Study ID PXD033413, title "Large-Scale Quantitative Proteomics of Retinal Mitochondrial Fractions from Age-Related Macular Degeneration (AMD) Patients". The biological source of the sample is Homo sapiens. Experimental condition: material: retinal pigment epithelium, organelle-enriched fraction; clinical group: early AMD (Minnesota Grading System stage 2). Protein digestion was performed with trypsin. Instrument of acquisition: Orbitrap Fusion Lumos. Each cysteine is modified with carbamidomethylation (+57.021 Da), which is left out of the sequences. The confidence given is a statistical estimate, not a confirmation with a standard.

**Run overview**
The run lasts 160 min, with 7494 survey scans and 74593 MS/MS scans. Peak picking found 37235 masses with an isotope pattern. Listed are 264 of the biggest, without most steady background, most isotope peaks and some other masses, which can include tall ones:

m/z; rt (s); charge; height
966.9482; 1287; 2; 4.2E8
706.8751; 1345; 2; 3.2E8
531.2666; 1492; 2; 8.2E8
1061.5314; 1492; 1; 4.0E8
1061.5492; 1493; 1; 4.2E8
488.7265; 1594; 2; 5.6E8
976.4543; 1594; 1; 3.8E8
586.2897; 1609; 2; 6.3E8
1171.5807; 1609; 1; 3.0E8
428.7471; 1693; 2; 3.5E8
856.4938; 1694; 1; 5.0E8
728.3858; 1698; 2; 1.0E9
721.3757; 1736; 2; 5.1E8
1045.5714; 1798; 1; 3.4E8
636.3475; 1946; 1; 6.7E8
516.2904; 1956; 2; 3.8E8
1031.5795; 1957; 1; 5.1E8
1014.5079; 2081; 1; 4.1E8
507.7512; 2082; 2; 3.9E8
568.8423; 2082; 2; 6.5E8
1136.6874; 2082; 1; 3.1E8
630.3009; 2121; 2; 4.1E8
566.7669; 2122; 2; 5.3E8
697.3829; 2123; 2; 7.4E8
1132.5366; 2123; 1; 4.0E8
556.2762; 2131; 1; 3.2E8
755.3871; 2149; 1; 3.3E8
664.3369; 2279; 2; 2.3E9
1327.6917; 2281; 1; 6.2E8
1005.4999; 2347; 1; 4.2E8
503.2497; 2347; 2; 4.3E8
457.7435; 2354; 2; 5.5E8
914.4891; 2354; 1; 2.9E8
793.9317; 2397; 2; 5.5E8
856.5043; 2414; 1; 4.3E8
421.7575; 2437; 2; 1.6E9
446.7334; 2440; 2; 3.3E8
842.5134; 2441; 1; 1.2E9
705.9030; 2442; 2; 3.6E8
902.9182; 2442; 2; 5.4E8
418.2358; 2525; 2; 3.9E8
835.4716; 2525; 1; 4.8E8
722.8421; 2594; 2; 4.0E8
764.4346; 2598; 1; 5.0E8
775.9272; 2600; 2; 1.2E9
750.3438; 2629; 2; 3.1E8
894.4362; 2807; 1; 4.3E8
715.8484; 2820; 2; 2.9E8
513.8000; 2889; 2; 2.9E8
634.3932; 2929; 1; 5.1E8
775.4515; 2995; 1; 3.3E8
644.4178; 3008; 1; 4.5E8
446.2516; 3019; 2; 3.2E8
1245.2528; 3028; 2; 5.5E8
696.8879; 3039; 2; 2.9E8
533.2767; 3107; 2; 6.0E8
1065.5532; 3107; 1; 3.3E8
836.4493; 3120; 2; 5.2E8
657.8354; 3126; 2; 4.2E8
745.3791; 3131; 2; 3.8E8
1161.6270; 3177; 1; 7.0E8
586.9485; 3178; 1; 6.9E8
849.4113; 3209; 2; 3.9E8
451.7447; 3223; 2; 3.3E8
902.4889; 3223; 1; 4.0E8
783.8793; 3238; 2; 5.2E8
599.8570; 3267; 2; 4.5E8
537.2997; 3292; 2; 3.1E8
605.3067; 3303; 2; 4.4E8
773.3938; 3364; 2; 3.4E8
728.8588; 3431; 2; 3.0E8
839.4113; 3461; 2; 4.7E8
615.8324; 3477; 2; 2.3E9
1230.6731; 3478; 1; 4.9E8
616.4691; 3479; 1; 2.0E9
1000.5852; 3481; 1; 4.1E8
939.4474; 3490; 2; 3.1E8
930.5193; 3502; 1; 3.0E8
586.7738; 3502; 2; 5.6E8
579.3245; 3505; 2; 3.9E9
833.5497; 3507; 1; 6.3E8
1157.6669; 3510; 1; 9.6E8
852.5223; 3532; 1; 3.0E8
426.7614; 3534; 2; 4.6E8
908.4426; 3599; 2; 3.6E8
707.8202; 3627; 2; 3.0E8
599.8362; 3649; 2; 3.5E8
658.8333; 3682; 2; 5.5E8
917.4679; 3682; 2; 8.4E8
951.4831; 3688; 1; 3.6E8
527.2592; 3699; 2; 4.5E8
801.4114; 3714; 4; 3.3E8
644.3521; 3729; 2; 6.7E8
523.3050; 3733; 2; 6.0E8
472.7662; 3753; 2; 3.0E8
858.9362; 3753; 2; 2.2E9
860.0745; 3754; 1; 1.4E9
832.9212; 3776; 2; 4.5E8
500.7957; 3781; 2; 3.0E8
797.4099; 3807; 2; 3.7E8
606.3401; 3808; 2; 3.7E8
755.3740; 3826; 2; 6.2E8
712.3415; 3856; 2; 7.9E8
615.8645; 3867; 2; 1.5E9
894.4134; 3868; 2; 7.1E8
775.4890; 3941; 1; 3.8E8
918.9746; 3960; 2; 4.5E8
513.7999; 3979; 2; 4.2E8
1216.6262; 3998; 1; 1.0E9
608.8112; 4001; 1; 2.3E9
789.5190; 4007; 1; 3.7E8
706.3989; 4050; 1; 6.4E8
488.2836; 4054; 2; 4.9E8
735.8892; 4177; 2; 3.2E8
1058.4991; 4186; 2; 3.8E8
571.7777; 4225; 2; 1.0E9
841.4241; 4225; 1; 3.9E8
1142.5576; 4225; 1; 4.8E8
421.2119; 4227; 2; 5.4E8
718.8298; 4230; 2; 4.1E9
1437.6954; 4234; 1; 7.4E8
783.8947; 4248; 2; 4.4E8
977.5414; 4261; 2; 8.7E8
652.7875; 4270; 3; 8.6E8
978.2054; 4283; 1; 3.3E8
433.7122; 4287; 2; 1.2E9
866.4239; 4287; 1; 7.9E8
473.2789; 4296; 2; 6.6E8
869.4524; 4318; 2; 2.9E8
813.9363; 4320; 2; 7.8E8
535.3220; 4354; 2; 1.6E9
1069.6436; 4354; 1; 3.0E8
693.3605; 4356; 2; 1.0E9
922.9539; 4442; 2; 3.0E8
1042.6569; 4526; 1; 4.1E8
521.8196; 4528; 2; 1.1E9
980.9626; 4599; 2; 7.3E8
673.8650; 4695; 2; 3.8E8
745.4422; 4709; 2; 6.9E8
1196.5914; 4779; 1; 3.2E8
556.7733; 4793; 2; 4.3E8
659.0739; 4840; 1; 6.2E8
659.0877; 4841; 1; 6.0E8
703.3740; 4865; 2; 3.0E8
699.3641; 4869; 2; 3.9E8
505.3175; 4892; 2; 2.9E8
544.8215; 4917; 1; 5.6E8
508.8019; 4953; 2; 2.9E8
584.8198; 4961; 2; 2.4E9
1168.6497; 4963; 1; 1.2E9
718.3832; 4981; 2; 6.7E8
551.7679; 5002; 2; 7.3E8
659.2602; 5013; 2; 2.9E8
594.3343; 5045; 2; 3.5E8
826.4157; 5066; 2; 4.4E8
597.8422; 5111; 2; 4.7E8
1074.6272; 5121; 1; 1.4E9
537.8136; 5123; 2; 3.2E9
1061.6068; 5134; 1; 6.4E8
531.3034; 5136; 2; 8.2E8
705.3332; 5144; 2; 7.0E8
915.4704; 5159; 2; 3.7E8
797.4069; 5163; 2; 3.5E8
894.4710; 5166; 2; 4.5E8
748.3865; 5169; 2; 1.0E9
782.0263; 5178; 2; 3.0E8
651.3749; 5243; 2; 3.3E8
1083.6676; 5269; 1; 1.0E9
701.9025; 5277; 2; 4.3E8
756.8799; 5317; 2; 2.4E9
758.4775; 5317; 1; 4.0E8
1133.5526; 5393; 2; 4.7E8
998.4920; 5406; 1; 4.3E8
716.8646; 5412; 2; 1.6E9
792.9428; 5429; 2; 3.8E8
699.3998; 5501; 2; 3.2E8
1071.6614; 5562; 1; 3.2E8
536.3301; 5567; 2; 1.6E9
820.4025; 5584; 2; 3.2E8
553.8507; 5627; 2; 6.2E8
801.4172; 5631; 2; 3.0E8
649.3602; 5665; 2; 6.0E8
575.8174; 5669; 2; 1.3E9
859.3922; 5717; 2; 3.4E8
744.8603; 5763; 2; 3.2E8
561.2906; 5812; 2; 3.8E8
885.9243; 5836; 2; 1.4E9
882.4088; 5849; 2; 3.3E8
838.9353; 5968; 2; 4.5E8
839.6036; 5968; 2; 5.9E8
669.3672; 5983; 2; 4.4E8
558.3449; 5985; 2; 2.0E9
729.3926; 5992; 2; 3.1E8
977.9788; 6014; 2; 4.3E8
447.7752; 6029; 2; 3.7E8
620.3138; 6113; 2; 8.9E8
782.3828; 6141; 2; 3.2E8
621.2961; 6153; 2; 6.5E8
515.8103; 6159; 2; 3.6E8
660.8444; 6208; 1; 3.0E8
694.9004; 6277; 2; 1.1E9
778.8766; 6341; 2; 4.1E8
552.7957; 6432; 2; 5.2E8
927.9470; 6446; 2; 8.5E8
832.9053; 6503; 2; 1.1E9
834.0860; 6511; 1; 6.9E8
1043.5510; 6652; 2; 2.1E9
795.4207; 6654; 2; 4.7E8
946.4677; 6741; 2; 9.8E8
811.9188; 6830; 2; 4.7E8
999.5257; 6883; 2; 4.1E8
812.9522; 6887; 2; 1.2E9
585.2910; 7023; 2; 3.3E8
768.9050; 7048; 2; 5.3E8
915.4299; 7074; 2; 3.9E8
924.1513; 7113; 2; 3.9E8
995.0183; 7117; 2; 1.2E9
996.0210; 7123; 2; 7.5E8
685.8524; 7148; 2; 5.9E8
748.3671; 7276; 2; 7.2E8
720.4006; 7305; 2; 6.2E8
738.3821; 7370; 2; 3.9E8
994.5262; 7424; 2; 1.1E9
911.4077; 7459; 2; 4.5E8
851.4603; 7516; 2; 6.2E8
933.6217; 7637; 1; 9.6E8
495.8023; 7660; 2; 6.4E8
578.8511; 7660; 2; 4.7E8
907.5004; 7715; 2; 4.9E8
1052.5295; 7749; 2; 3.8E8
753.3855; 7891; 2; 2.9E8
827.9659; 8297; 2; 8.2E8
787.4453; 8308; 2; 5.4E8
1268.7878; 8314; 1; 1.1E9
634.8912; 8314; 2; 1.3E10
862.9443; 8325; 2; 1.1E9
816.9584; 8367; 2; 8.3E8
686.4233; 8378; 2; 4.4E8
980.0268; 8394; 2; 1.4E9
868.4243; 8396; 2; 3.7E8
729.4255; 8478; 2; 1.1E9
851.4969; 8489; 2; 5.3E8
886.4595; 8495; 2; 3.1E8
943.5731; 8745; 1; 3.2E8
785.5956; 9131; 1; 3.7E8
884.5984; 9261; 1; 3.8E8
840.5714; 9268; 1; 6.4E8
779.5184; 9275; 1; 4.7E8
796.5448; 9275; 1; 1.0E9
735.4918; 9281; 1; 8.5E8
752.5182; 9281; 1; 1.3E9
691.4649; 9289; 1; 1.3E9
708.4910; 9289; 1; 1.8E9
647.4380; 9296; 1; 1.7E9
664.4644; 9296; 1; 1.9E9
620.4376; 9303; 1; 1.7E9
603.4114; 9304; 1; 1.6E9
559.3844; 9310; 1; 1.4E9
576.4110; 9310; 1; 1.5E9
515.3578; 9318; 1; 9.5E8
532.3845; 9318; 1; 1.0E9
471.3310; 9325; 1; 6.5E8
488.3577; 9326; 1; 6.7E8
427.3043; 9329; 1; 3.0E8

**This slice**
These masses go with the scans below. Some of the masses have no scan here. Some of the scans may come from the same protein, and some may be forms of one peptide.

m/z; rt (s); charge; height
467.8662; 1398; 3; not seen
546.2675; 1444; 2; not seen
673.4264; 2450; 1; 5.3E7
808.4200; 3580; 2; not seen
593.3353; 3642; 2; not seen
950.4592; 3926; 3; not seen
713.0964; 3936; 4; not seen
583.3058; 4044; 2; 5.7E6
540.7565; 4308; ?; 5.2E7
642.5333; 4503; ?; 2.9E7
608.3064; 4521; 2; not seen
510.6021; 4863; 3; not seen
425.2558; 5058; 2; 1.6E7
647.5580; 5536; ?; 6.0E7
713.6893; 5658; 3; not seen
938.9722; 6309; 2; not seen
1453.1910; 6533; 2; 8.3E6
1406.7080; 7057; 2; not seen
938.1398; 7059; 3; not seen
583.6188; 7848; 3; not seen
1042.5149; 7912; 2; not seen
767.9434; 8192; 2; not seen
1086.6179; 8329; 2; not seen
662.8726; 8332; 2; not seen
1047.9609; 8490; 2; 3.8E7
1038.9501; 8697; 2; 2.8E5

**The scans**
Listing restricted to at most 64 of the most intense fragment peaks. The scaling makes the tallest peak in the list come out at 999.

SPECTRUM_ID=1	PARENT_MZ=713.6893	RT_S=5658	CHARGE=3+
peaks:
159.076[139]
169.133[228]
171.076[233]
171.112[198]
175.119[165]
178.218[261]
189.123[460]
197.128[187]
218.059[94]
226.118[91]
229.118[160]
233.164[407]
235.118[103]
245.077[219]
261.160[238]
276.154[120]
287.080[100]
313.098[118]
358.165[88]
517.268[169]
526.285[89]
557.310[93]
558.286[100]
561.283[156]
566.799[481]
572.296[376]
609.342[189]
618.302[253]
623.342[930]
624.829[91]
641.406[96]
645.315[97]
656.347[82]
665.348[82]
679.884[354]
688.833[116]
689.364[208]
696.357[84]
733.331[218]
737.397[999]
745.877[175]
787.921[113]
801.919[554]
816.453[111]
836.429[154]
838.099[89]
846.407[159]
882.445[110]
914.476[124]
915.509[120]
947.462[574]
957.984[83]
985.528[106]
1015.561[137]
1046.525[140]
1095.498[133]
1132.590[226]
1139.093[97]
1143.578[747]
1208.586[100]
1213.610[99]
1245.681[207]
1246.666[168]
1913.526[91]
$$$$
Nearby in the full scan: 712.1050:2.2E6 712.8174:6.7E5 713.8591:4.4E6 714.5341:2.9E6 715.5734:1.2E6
Candidate: LFYHKPQFAILDECTSAV
Conf.: very high
Alternative assignments: none
Source protein: ATP-binding cassette sub-family D member 3 (ABCD3, P28288)
Ion assignments:
ion	m/z
y2	189.123
y3	276.154
b2	261.160
b4	561.283
b9	1132.590
b9 2+	566.799
b10	1245.681
b10 2+	623.342
b11 2+	679.884
b12 2+	737.397
b13 2+	801.919
y2-H2O	171.112
b9-NH3 2+	558.286
a2	233.164
internal SA	159.076
internal PQ	226.118
internal LD	229.118
internal DE	245.077
internal PQFAI	557.310

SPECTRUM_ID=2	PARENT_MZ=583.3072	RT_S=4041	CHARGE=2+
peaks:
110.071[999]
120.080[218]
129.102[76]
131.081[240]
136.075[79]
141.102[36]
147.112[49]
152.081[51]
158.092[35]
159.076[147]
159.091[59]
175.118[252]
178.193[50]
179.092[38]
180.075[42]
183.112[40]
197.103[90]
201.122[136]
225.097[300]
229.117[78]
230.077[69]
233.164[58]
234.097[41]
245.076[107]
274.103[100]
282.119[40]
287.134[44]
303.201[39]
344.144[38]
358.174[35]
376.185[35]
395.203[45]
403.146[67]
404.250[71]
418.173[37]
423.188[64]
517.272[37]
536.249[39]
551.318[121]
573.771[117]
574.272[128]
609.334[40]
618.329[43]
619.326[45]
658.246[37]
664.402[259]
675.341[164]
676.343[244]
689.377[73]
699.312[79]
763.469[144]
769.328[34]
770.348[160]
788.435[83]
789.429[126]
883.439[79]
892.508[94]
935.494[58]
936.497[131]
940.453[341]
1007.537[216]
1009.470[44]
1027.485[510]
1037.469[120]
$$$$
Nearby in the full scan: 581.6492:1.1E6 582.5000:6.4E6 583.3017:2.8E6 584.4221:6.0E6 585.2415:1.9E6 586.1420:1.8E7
Candidate: SADEVLFTGVK
Conf.: very high
Alternative assignments: none
Source protein: Sorting nexin-5 (SNX5, Q9Y5X3)
Ion assignments:
ion	m/z
y1	147.112
y3	303.201
y4	404.250
y5	551.318
y6	664.402
y7	763.469
y8	892.508
y9	1007.537
b2	159.076
b3	274.103
b4	403.146
y1-H2O	129.102
a2	131.081
internal DEV	344.144
imm(F)	120.080
Apparently also in the isolation window: EVFLGTLNDR (2+, m/z 582.31): y1 175.118, b2 229.117, b3 376.185, y4 517.272, y6 675.341, y8 935.494

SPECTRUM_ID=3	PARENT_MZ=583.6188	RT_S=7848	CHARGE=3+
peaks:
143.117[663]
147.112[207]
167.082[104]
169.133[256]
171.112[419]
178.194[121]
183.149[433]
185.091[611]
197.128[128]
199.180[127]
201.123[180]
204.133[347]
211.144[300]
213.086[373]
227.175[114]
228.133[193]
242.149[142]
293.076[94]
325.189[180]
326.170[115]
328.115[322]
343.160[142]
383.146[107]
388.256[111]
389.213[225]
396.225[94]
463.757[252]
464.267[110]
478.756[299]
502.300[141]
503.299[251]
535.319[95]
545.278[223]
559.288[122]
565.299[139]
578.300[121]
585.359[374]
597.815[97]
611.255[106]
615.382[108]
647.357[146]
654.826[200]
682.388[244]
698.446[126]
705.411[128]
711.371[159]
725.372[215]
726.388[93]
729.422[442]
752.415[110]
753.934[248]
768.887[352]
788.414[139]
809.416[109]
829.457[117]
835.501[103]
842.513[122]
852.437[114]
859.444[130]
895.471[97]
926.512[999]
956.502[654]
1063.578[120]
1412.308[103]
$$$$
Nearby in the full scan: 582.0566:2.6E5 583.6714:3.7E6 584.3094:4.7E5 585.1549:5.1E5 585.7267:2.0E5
Candidate: DPDINMHPFFFALGK
Conf.: very high
Alternative assignments: none
Source protein: Acyl-CoA (8-3)-desaturase (FADS1, O60427)
Ion assignments:
ion	m/z
y1	147.112
y2	204.133
y4	388.256
y5	535.319
y6	682.388
y7	829.457
y8	926.512
y8 2+	463.757
y9	1063.578
y10 2+	597.815
y11 2+	654.826
y12 2+	711.371
y13 2+	768.887
y14 3+	545.278
b2	213.086
b3	328.115
a2	185.091
internal ALG	242.149
internal PDI	326.170
internal DIN	343.160
internal NMH	383.146

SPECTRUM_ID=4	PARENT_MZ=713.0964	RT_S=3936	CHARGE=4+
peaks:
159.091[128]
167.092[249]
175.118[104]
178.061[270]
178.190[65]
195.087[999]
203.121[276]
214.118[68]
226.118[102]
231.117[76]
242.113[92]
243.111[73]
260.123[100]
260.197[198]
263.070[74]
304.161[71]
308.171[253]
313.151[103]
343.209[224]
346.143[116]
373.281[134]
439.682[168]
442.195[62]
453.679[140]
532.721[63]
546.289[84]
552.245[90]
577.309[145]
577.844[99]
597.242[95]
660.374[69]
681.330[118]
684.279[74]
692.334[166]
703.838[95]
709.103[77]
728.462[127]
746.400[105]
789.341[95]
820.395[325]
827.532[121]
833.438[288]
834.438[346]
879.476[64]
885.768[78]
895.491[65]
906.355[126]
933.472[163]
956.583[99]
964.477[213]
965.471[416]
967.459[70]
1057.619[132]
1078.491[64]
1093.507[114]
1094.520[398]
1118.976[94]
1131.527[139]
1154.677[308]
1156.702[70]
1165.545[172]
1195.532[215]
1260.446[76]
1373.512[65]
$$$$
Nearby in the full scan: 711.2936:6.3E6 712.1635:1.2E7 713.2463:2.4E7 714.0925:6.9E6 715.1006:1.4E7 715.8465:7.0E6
Candidate: GHIEDCGHWTQMDKPTEVNQILIK
Conf.: very high
Alternative assignments: none
Source protein: Bifunctional epoxide hydrolase 2 (EPHX2, P34913)
Ion assignments:
ion	m/z
y2	260.197
y3	373.281
y6	728.462
y7	827.532
y8	956.583
y9	1057.619
y10	1154.677
y10 2+	577.844
y15 2+	879.476
y22 3+	885.768
b2	195.087
b3	308.171
b5	552.245
b8	906.355
b8 2+	453.679
b10 2+	597.242
a2	167.092
imm(W)	159.091
Apparently also in the isolation window: TGTAEMSSILEER (2+, m/z 712.34): y1 175.118, b3 260.123, y2 304.161, y4 546.289, y6 746.400, y7 833.438, y8 964.477

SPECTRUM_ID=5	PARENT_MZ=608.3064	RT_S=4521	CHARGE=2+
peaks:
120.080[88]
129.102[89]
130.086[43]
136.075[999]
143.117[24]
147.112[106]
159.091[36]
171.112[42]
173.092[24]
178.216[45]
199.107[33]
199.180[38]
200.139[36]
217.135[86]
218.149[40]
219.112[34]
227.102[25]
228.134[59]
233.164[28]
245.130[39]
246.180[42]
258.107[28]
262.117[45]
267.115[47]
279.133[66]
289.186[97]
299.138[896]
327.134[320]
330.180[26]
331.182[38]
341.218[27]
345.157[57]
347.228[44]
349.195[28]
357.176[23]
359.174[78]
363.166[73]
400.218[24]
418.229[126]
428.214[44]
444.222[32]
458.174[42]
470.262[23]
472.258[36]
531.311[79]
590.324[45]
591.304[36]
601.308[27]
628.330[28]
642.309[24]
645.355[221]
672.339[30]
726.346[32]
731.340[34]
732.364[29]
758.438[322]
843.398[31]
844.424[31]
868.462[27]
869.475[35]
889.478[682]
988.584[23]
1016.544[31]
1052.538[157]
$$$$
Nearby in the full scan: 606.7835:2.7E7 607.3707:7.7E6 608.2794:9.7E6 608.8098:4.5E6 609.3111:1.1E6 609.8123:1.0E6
Candidate: YYMLNIEAAK
Conf.: very high
Alternative assignments: none
Source protein: Sorting nexin-5 (SNX5, Q9Y5X3)
Ion assignments:
ion	m/z
y1	147.112
y2	218.149
y3	289.186
y4	418.229
y5	531.311
y6	645.355
y7	758.438
y8	889.478
y9	1052.538
b2	327.134
b3	458.174
y1-H2O	129.102
y1-NH3	130.086
y2-H2O	200.139
y4-H2O	400.218
y6-NH3	628.330
a2	299.138
internal ML-CO	217.135
internal LN	228.134
internal ML	245.130
internal LNI	341.218
internal NIE	357.176
internal MLN	359.174
internal NIEA	428.214
internal LNIE	470.262
internal MLNI	472.258
imm(Y)	136.075

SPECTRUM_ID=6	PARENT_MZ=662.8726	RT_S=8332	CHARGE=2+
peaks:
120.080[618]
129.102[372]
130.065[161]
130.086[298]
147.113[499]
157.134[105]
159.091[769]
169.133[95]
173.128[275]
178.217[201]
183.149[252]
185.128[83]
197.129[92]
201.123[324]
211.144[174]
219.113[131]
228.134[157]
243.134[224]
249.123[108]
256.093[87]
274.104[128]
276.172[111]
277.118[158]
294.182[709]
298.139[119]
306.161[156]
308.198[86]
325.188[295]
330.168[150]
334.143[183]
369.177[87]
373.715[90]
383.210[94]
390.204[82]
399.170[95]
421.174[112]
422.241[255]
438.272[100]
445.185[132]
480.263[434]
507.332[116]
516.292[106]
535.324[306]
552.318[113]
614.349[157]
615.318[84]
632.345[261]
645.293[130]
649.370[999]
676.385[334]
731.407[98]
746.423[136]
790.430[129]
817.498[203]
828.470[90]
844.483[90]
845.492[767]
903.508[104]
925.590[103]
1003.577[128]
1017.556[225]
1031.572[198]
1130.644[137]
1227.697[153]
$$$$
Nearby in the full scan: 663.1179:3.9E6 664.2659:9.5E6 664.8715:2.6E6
Candidate: PPLNLNPVWFK
Conf.: very high
Alternative assignments: none
Source protein: Hydroxysteroid dehydrogenase-like protein 2 (HSDL2, Q6YN16)
Ion assignments:
ion	m/z
y1	147.113
y2	294.182
y3	480.263
y5	676.385
y6	790.430
y7	903.508
y8	1017.556
y9	1130.644
y10	1227.697
y10 2+	614.349
b3	308.198
b4	422.241
b5	535.324
b6	649.370
b7	746.423
b8	845.492
b9	1031.572
y1-H2O	129.102
y1-NH3	130.086
y2-H2O	276.172
b6-NH3	632.345
b8-NH3	828.470
a5	507.332
a8	817.498
a9	1003.577
internal PV-CO	169.133
internal PL-CO	183.149
internal PV	197.129
internal PL	211.144
internal LN	228.134
internal PLN	325.188
internal PVW	383.210
internal PLNL	438.272
internal PLNLN	552.318
imm(F)	120.080
imm(W)	159.091

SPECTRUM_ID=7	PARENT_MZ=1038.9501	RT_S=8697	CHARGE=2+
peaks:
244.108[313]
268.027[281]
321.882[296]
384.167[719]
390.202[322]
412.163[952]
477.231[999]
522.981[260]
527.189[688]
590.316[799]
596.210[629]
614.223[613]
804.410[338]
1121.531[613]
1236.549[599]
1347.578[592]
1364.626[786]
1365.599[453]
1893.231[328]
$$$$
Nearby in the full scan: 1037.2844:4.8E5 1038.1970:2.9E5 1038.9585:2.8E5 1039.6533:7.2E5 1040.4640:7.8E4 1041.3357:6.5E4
Candidate: (-18.01)-EGGWDSVQDWMDVLSGGEK
Conf.: moderate
Alternative assignments: none
Source protein: ATP-binding cassette sub-family D member 3 (ABCD3, P28288), if the peptide is right
Ion assignments:
ion	m/z
y4	390.202
y5	477.231
y6	590.316
y8	804.410
y10	1121.531
y11	1236.549
y12	1364.626
b4	412.163
b5	527.189
b6	614.223
y12-NH3	1347.578
b6-H2O	596.210
a4	384.167
internal GW	244.108

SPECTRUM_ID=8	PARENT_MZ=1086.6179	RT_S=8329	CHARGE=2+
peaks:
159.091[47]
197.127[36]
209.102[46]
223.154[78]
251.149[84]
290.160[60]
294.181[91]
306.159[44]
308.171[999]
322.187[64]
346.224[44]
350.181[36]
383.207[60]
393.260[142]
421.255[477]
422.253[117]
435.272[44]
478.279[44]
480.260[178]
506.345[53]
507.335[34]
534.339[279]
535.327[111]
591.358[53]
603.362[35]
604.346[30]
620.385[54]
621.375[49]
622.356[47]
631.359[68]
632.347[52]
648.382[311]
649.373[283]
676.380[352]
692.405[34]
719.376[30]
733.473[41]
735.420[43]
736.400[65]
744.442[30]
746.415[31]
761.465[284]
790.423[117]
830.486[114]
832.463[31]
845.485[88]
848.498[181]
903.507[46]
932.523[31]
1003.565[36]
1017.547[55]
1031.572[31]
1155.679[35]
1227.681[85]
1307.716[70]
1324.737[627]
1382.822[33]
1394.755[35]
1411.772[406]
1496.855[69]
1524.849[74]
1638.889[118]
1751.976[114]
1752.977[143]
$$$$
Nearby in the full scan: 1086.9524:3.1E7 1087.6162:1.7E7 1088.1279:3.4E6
Compared with scan 6, this peptide measures about 847.49 Da heavier. Shared peaks include that scan's y2, y3, y5, y6, y7, y8 and y10. Moved by the same mass: scan 6's b3 to 1155.679 (b11 here), b5 to 1382.822 (b13 here), b6 to 1496.855 (b14 here).
Candidate: VAHILNISPPLNLNPVWFK
Conf.: very high
Alternative assignments: none
Source protein: Hydroxysteroid dehydrogenase-like protein 2 (HSDL2, Q6YN16)
Ion assignments:
ion	m/z
y2	294.181
y3	480.260
y5	676.380
y6	790.423
y7	903.507
y8	1017.547
y10	1227.681
y11	1324.737
y12	1411.772
y13	1524.849
y14	1638.889
y15	1751.976
b3	308.171
b4	421.255
b5	534.339
b6	648.382
b7	761.465
b8	848.498
b11	1155.679
b13	1382.822
b14	1496.855
y11-NH3	1307.716
y12-NH3	1394.755
b3-H2O	290.160
b6-NH3	631.359
b7-NH3	744.442
b8-H2O	830.486
a4	393.260
a5	506.345
a6	620.385
a7	733.473
internal PV	197.127
internal AH	209.102
internal HI-CO	223.154
internal HI	251.149
internal AHI	322.187
internal PVW	383.207
internal AHIL	435.272
internal HILN	478.279
internal PPLNL	535.327
imm(W)	159.091
y15 iso1	1752.977

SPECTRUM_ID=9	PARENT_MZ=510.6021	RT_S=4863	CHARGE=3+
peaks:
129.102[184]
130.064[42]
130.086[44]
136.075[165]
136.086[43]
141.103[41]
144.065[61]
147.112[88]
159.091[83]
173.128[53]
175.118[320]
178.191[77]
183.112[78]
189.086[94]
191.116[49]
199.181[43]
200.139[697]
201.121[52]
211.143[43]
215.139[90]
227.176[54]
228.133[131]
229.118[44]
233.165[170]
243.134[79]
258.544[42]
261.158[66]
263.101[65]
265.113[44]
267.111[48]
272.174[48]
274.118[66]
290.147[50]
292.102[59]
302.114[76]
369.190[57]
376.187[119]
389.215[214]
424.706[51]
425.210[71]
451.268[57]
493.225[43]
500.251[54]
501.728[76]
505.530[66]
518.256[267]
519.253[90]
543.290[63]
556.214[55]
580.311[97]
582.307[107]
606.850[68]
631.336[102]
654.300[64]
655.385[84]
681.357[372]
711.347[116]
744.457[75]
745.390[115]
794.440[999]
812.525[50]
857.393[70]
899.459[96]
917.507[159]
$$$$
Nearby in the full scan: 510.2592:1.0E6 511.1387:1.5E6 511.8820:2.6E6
Candidate: LKDWIENLEVDR
Conf.: very high
Alternative assignments: none
Source protein: Cholesterol transporter ABCA5 (ABCA5, Q8WWZ7)
Ion assignments:
ion	m/z
y1	175.118
y2	290.147
y3	389.215
y4	518.256
y5	631.336
y6	745.390
b4	543.290
b7	899.459
y4-H2O	500.251
y7-NH3	857.393
imm(W)	159.091
Apparently also in the isolation window: NILTEIYR (2+, m/z 511.29): b2 228.133, y3 451.268, y4 580.311, y5 681.357, y6 794.440

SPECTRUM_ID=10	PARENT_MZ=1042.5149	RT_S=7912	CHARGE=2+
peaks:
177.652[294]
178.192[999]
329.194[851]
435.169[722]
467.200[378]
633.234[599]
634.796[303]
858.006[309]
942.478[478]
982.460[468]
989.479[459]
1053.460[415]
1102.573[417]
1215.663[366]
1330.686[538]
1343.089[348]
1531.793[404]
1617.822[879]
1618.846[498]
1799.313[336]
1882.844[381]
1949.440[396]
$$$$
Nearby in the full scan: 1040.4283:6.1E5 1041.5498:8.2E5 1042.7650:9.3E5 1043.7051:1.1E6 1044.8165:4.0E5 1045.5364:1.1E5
Candidate: SNHQSSLDLLGMMEVLPGR
Conf.: high
Alternative assignments: none
Source protein: 1-acyl-sn-glycerol-3-phosphate acyltransferase alpha (AGPAT1, Q99943)
Ion assignments:
ion	m/z
y3	329.194
y10	1102.573
y11	1215.663
y12	1330.686
y15	1617.822
b4	467.200
b9	982.460

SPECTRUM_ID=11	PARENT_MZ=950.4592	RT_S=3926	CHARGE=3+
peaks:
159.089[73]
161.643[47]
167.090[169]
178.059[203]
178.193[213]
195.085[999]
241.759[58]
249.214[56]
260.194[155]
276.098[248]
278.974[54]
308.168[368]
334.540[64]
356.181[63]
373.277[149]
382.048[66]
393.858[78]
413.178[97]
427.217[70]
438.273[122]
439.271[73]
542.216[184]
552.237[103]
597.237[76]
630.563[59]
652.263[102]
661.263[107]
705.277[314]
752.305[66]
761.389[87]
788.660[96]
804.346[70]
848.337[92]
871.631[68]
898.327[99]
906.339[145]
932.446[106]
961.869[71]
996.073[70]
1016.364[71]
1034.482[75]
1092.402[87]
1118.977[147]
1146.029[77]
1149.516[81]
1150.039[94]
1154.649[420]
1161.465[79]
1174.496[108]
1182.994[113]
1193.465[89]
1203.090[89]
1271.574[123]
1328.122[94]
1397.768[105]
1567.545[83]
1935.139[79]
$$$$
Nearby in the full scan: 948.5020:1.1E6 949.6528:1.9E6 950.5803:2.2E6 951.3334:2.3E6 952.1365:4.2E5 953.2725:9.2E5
The same neutral mass as scan 4, in a different charge state and at about the same time. Recurring here: that scan's b2, b3, b5, b8, b10 2+, y2 and y3.
Candidate: GHIEDCGHWTQMDKPTEVNQILIK
Conf.: high
Alternative assignments: none
Source protein: Bifunctional epoxide hydrolase 2 (EPHX2, P34913)
Ion assignments:
ion	m/z
y2	260.194
y3	373.277
y12	1397.768
y22 2+	1328.122
b2	195.085
b3	308.168
b5	552.237
b8	906.339
b10	1193.465
b10 2+	597.237
b11 2+	661.263
b14 2+	848.337
b11-H2O 2+	652.263
a2	167.090
imm(W)	159.089

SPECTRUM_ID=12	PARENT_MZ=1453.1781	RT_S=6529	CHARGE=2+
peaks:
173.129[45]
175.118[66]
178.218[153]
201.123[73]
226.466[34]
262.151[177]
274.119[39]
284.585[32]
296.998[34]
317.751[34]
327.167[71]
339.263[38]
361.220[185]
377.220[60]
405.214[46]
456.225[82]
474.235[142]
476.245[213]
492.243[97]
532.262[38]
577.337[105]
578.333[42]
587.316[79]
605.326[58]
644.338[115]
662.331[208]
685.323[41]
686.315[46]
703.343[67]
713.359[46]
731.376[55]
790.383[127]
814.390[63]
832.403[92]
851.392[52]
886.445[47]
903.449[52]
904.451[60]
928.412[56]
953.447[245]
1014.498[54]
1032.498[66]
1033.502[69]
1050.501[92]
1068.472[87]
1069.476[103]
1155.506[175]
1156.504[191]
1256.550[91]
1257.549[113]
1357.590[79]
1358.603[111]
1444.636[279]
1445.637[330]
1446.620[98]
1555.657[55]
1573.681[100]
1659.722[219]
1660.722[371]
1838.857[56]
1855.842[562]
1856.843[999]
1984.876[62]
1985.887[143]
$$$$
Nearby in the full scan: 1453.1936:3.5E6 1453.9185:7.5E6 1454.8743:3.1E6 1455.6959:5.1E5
Candidate: SIFSGIGSTAEPVSQSTTSDYQWDVSR
Conf.: very high
Alternative assignments: none
Source protein: Protein LYRIC (MTDH, Q86UE4)
Ion assignments:
ion	m/z
y1	175.118
y2	262.151
y3	361.220
y4	476.245
y5	662.331
y6	790.383
y7	953.447
y8	1068.472
y9	1155.506
y10	1256.550
y11	1357.590
y12	1444.636
y14	1659.722
y16	1855.842
y16 2+	928.412
y17	1984.876
b2	201.123
b5	492.243
b6	605.326
b11	1050.501
y13-NH3	1555.657
b5-H2O	474.235
b6-H2O	587.316
b7-H2O	644.338
b8-H2O	731.376
b10-H2O	903.449
b11-H2O	1032.498
a2	173.129
a6	577.337
internal IFSG	405.214
b11-H2O iso1	1033.502
y8 iso1	1069.476
y9 iso1	1156.504
y10 iso1	1257.549
y11 iso1	1358.603
y12 iso1	1445.637
y14 iso1	1660.722
y16 iso1	1856.843
y17 iso1	1985.887

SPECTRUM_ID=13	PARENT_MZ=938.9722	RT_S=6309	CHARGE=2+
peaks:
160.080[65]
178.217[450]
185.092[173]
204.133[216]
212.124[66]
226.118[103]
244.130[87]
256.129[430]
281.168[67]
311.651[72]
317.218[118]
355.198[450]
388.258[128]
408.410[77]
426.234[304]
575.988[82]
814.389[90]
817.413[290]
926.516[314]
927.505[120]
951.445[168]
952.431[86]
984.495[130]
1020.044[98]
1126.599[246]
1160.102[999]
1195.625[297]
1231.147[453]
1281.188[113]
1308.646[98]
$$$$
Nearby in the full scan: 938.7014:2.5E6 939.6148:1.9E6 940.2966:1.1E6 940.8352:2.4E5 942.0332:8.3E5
Compared with scan 3, the neutral mass is about 128.10 Da heavier. Shared peaks include that scan's y2, y4 and y8.
Candidate: KDPDINMHPFFFALGK
Conf.: high
Alternative assignments: none
Source protein: Acyl-CoA (8-3)-desaturase (FADS1, O60427)
Ion assignments:
ion	m/z
y2	204.133
y3	317.218
y4	388.258
y8	926.516
y11	1308.646
y14 2+	817.413
b2	244.130
b7	814.389
b8	951.445
b2-H2O	226.118

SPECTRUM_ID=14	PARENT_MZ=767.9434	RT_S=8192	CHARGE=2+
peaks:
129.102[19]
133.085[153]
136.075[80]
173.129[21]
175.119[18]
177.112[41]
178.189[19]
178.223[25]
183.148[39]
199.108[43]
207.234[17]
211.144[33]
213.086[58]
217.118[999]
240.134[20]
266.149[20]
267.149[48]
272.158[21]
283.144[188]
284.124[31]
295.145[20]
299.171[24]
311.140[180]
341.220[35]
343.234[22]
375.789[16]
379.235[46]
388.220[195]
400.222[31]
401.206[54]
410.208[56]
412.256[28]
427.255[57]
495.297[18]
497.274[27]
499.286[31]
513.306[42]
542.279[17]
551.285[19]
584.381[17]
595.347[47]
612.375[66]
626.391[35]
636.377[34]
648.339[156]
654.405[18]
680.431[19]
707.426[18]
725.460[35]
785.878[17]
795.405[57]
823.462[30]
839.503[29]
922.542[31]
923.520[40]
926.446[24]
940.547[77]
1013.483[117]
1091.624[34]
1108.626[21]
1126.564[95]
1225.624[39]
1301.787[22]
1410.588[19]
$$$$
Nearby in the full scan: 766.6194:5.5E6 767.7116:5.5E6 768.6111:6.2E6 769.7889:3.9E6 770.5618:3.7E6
Candidate: VTGIQLLNTPAPLPT
Conf.: very high
Alternative assignments: none
Source protein: Bifunctional epoxide hydrolase 2 (EPHX2, P34913)
Ion assignments:
ion	m/z
y2	217.118
y4	427.255
y6	595.347
y9	923.520
b5	499.286
b6	612.375
b7	725.460
b8	839.503
b9	940.547
b11	1108.626
y2-H2O	199.108
b3-H2O	240.134
b9-H2O	922.542
b11-NH3	1091.624
a2	173.129
a6	584.381
internal PAP	266.149
internal GIQ	299.171
internal LLN	341.220
internal PAPL	379.235
internal TGIQ	400.222
internal GIQL	412.256

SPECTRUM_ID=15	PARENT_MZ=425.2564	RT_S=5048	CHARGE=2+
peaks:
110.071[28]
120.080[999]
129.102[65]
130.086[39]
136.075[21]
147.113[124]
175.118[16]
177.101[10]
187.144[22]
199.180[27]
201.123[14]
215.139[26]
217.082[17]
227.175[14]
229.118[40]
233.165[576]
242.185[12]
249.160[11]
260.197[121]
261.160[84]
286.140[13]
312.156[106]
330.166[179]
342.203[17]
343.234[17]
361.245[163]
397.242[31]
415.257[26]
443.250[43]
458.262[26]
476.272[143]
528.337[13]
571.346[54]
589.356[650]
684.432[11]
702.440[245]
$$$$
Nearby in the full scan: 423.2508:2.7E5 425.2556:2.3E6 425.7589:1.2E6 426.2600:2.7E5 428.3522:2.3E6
Candidate: FLLDTLK
Conf.: high
Alternative assignments: FILDTLK [very low]
Source protein: Bifunctional epoxide hydrolase 2 (EPHX2, P34913) (or a close relative)
Ion assignments for the first candidate:
ion	m/z
y1	147.113
y2	260.197
y3	361.245
y4	476.272
y5	589.356
y6	702.440
b2	261.160
y1-H2O	129.102
y1-NH3	130.086
y2-H2O	242.185
y3-H2O	343.234
y4-H2O	458.262
y5-H2O	571.346
y6-H2O	684.432
a2	233.165
internal TL-CO	187.144
internal LL-CO	199.180
internal LD-CO	201.123
internal TL	215.139
internal DT	217.082
internal LL	227.175
internal LD	229.118
internal LDT-H2O	312.156
internal LDT	330.166
internal LLD	342.203
internal LLDT	443.250
imm(F)	120.080

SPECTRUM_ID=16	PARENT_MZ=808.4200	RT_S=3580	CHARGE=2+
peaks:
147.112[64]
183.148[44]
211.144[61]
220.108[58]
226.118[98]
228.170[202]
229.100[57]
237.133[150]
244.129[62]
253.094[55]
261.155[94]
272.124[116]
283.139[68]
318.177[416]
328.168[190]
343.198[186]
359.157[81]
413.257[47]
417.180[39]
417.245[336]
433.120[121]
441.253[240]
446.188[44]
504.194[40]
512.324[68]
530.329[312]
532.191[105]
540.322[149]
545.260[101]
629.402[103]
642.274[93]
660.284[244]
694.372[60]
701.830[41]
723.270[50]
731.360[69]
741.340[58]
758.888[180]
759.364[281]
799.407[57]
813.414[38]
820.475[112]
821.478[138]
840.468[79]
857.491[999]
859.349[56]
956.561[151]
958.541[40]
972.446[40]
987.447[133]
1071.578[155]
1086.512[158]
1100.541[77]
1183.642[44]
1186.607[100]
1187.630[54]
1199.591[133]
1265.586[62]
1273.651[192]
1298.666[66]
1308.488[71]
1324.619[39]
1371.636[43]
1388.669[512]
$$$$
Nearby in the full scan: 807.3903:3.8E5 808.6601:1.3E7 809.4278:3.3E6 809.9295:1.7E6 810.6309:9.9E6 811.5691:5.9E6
Candidate: VKDSDDVPMVLVGNK
Conf.: very high
Alternative assignments: none
Source protein: GTPase HRas (HRAS, P01112) (or a close relative)
Ion assignments:
ion	m/z
y1	147.112
y2	261.155
y3	318.177
y4	417.245
y5	530.329
y6	629.402
y8	857.491
y9	956.561
y10	1071.578
y11	1186.607
y12	1273.651
y13	1388.669
y14 2+	758.888
b2	228.170
b3	343.198
b5	545.260
b6	660.284
b9	987.447
b10	1086.512
b11	1199.591
b12	1298.666
y2-NH3	244.129
y8-NH3	840.468
y13-NH3	1371.636
b2-NH3	211.144
b6-H2O	642.274
b7-H2O	741.340
p-H2O 2+	799.407
internal PM	229.100
internal VPM	328.168
internal DSDD	433.120
internal PMVL	441.253
internal KDSD	446.188
internal PMVLV	540.322

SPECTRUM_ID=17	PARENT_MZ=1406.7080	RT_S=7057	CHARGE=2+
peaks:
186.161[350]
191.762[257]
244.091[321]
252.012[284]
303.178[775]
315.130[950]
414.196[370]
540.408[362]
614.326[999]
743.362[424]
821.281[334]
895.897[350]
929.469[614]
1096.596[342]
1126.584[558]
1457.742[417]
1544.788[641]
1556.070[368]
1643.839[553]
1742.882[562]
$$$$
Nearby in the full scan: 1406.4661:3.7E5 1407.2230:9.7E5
Candidate: DQAVFPQNGLVVSSVDVQSVEPVDQR
Conf.: high
Alternative assignments: none
Source protein: Major vault protein (MVP, Q14764)
Ion assignments:
ion	m/z
y2	303.178
y5	614.326
y6	743.362
y8	929.469
y13	1457.742
y15	1643.839
y16	1742.882
y21 2+	1126.584
b2	244.091
b3	315.130
b4	414.196

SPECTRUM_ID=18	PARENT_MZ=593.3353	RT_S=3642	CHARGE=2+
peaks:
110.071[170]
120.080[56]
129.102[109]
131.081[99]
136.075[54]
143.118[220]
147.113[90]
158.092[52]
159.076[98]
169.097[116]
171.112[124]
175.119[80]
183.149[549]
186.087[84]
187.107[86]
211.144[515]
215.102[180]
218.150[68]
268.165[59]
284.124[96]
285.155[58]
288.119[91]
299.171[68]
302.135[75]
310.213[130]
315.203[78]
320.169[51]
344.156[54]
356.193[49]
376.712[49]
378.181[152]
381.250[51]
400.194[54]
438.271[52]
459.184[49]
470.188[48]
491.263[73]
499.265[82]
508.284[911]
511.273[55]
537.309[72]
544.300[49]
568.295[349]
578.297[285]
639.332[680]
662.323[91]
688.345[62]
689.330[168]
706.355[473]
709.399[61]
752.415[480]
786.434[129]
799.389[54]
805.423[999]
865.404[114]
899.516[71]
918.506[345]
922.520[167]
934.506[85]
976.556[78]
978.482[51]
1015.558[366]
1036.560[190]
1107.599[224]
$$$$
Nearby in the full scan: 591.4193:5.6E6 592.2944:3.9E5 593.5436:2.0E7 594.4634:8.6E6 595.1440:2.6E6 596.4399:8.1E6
Candidate: VAPLVQSLCAK
Conf.: very high
Alternative assignments: none
Source protein: Acyl-CoA (8-3)-desaturase (FADS1, O60427)
Ion assignments:
ion	m/z
y1	147.113
y2	218.150
y3	378.181
y4	491.263
y5	578.297
y6	706.355
y7	805.423
y8	918.506
y9	1015.558
y9 2+	508.284
b2	171.112
b3	268.165
b4	381.250
y1-H2O	129.102
y6-H2O	688.345
y6-NH3	689.330
a2	143.118
internal AP	169.097
internal PL-CO	183.149
internal PL	211.144
internal PLV	310.213
internal PLVQ	438.271
Apparently also in the isolation window: VDSANALANGLIAGGHAAR (3+, m/z 593.31): y1 175.119, b2 215.102, b3 302.135, y5 511.273, y6 568.295, y7 639.332, y8 752.415, y10 922.520, y11 1036.560, y12 1107.599

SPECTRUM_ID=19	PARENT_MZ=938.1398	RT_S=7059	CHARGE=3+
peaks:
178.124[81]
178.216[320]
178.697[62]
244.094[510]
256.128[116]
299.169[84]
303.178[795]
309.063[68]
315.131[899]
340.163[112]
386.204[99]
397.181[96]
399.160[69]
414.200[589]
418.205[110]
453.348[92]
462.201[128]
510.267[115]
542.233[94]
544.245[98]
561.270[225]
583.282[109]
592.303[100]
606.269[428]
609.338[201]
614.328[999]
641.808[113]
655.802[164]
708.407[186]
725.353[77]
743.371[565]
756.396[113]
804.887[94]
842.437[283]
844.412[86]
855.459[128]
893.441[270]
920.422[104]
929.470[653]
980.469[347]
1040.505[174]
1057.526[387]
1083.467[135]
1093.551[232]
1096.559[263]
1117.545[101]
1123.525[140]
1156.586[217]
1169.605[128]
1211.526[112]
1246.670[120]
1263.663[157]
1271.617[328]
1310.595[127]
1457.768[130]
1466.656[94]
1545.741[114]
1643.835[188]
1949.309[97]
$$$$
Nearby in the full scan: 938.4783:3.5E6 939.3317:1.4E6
Same neutral mass as scan 17, in a different charge state and at about the same time. Recurring here: scan 17's b2, b3, b4, y2, y5, y6, y8 and y15.
Candidate: DQAVFPQNGLVVSSVDVQSVEPVDQR
Conf.: very high
Alternative assignments: none
Source protein: Major vault protein (MVP, Q14764)
Ion assignments:
ion	m/z
y2	303.178
y3	418.205
y5	614.328
y6	743.371
y7	842.437
y8	929.470
y9	1057.526
y11	1271.617
y15	1643.835
b2	244.094
b3	315.131
b4	414.200
b5	561.270
b11	1169.605
y6-H2O	725.353
y9-NH3	1040.505
b5-NH3	544.245
a4	386.204
internal PQN	340.163
internal PQNG	397.181
internal PQNGL	510.267
internal PQNGLV	609.338
Apparently also in the isolation window: DHLHQTGMYQVIQGIISPVNDTYGK (3+, m/z 938.80): y8 893.441, y9 980.469, b9 1083.467, y10 1093.551, b10 1211.526, y12 1263.663, b11 1310.595

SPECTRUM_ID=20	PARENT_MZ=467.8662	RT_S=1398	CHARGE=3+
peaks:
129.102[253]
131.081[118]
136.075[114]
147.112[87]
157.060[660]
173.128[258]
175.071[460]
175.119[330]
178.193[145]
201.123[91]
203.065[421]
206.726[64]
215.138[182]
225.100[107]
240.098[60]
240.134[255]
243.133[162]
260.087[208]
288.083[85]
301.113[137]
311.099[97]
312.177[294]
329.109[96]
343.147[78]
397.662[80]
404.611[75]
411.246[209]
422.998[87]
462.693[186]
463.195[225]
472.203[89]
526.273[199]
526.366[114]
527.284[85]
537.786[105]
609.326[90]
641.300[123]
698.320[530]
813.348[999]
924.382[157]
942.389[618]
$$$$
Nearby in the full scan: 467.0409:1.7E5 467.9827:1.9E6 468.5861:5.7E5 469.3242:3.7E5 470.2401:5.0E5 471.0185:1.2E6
Candidate: SDGSLEDGDDVHR
Conf.: very high
Alternative assignments: none
Source protein: Serine incorporator 1 (SERINC1, Q9NRX5)
Ion assignments:
ion	m/z
y1	175.119
y2	312.177
y3	411.246
y4	526.273
y5	641.300
y6	698.320
y7	813.348
y8	942.389
b2	203.065
b3	260.087
y8-H2O	924.382
y8-H2O 2+	462.693
b4-H2O	329.109
a2	175.071
internal SL-CO	173.128
internal SL	201.123
internal LE-CO	215.138
internal LE	243.133
internal DGD	288.083

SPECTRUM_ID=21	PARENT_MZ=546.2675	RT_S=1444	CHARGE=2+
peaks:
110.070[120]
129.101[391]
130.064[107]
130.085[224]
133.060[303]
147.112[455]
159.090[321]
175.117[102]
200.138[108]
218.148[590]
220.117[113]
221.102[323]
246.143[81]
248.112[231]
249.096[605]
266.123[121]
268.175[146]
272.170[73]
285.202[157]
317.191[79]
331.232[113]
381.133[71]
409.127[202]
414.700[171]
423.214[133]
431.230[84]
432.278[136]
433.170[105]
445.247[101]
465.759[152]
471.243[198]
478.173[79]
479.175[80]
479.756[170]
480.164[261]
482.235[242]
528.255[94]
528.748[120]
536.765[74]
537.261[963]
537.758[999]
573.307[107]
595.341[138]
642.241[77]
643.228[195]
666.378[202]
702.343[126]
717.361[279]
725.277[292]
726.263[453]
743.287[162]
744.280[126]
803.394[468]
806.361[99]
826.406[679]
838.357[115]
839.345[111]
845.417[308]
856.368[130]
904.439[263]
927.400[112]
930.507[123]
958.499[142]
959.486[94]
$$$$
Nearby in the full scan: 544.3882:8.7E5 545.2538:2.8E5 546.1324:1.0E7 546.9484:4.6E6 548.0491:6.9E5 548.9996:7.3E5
Candidate: QHCAYTIAK
Conf.: very high
Alternative assignments: none
Source protein: Hydroxysteroid dehydrogenase-like protein 2 (HSDL2, Q6YN16)
Ion assignments:
ion	m/z
y1	147.112
y2	218.148
y3	331.232
y4	432.278
y5	595.341
y6	666.378
y7	826.406
y8 2+	482.235
b2	266.123
b4 2+	249.096
y1-H2O	129.101
y1-NH3	130.085
y2-H2O	200.138
b2-H2O	248.112
b3-NH3	409.127
b4-H2O	479.175
b4-NH3	480.164
b5-H2O	642.241
b5-NH3	643.228
b6-H2O	743.287
b7-H2O	856.368
b8-H2O	927.400
p-H2O 2+	537.261
imm(H)	110.070
p-H2O 2+ iso1	537.758

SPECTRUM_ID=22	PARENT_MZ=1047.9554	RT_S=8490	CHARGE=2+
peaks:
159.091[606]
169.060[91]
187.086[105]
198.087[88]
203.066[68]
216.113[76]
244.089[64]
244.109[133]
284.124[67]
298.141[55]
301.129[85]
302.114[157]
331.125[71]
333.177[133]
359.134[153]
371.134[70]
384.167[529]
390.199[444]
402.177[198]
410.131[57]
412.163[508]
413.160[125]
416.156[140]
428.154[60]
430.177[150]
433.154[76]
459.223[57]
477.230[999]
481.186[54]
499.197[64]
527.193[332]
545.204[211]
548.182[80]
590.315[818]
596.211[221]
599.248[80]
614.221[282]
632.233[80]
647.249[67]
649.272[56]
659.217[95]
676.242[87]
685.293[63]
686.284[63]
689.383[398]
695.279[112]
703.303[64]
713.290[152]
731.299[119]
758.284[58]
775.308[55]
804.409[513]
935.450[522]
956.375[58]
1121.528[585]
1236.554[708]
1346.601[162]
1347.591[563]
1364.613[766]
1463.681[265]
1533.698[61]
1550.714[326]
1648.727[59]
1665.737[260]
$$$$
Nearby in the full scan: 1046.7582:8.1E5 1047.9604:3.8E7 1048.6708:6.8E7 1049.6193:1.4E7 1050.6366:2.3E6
Candidate: EGGWDSVQDWMDVLSGGEK
Conf.: very high
Alternative assignments: none
Source protein: ATP-binding cassette sub-family D member 3 (ABCD3, P28288)
Ion assignments:
ion	m/z
y3	333.177
y4	390.199
y5	477.230
y6	590.315
y7	689.383
y8	804.409
y9	935.450
y10	1121.528
y11	1236.554
y12	1364.613
y13	1463.681
y14	1550.714
y15	1665.737
b3	244.089
b5	545.204
b6	632.233
b7	731.299
y5-H2O	459.223
y12-H2O	1346.601
y12-NH3	1347.591
y14-NH3	1533.698
y15-NH3	1648.727
b2-H2O	169.060
b4-H2O	412.163
b5-H2O	527.193
b6-H2O	614.221
b7-H2O	713.290
b9-H2O	956.375
a7	703.303
internal DS	203.066
internal GW-CO	216.113
internal GW	244.109
internal GGW	301.129
internal WD	302.114
internal SGGE	331.125
internal GWD	359.134
internal GGWD	416.156
internal DWM	433.154
internal DWMD	548.182
imm(W)	159.091

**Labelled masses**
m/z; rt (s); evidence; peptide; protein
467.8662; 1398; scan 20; SDGSLEDGDDVHR; SERINC1
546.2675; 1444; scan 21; QHCAYTIAK; HSDL2
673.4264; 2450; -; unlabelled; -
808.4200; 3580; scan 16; VKDSDDVPMVLVGNK; HRAS (or a close relative)
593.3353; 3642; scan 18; VAPLVQSLCAK; FADS1
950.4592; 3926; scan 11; GHIEDCGHWTQMDKPTEVNQILIK; EPHX2
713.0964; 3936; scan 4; GHIEDCGHWTQMDKPTEVNQILIK; EPHX2
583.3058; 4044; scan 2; SADEVLFTGVK; SNX5
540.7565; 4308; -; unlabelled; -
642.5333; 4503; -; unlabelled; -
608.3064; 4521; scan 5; YYMLNIEAAK; SNX5
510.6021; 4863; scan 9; LKDWIENLEVDR; ABCA5
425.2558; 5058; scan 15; FLLDTLK; EPHX2 (or a close relative)
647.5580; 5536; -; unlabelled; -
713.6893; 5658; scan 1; LFYHKPQFAILDECTSAV; ABCD3
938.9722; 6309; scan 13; KDPDINMHPFFFALGK; FADS1
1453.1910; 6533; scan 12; SIFSGIGSTAEPVSQSTTSDYQWDVSR; MTDH
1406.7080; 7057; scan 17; DQAVFPQNGLVVSSVDVQSVEPVDQR; MVP
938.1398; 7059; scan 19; DQAVFPQNGLVVSSVDVQSVEPVDQR; MVP
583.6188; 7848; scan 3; DPDINMHPFFFALGK; FADS1
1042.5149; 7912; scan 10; SNHQSSLDLLGMMEVLPGR; AGPAT1
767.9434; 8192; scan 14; VTGIQLLNTPAPLPT; EPHX2
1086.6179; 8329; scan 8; VAHILNISPPLNLNPVWFK; HSDL2
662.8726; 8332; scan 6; PPLNLNPVWFK; HSDL2
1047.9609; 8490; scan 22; EGGWDSVQDWMDVLSGGEK; ABCD3
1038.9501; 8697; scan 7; (-18.01)-EGGWDSVQDWMDVLSGGEK (uncertain); ABCD3, if the peptide is right

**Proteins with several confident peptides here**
- Scans 1 and 22: 2 peptides of ATP-binding cassette sub-family D member 3 (ABCD3, P28288). These scans cover residues 558-576 and 584-601 of its 659 residues. Scan 7 may belong here too.
- Scans 2 and 5: 2 peptides of Sorting nexin-5 (SNX5, Q9Y5X3). These scans cover residues 193-203 and 297-306 of its 404 residues.
- Scans 3, 13 and 18: 3 peptides of Acyl-CoA (8-3)-desaturase (FADS1, O60427). These scans cover residues 228-243 and 399-409 of its 444 residues.
- Scans 4, 11, 14 and 15: 3 peptides of Bifunctional epoxide hydrolase 2 (EPHX2, P34913). These scans cover residues 168-174, 216-230 and 517-540 of its 555 residues. 1 of the peptides could also come from a close relative.
- Scans 6, 8 and 21: 3 peptides of Hydroxysteroid dehydrogenase-like protein 2 (HSDL2, Q6YN16). These scans cover residues 145-172 of its 418 residues.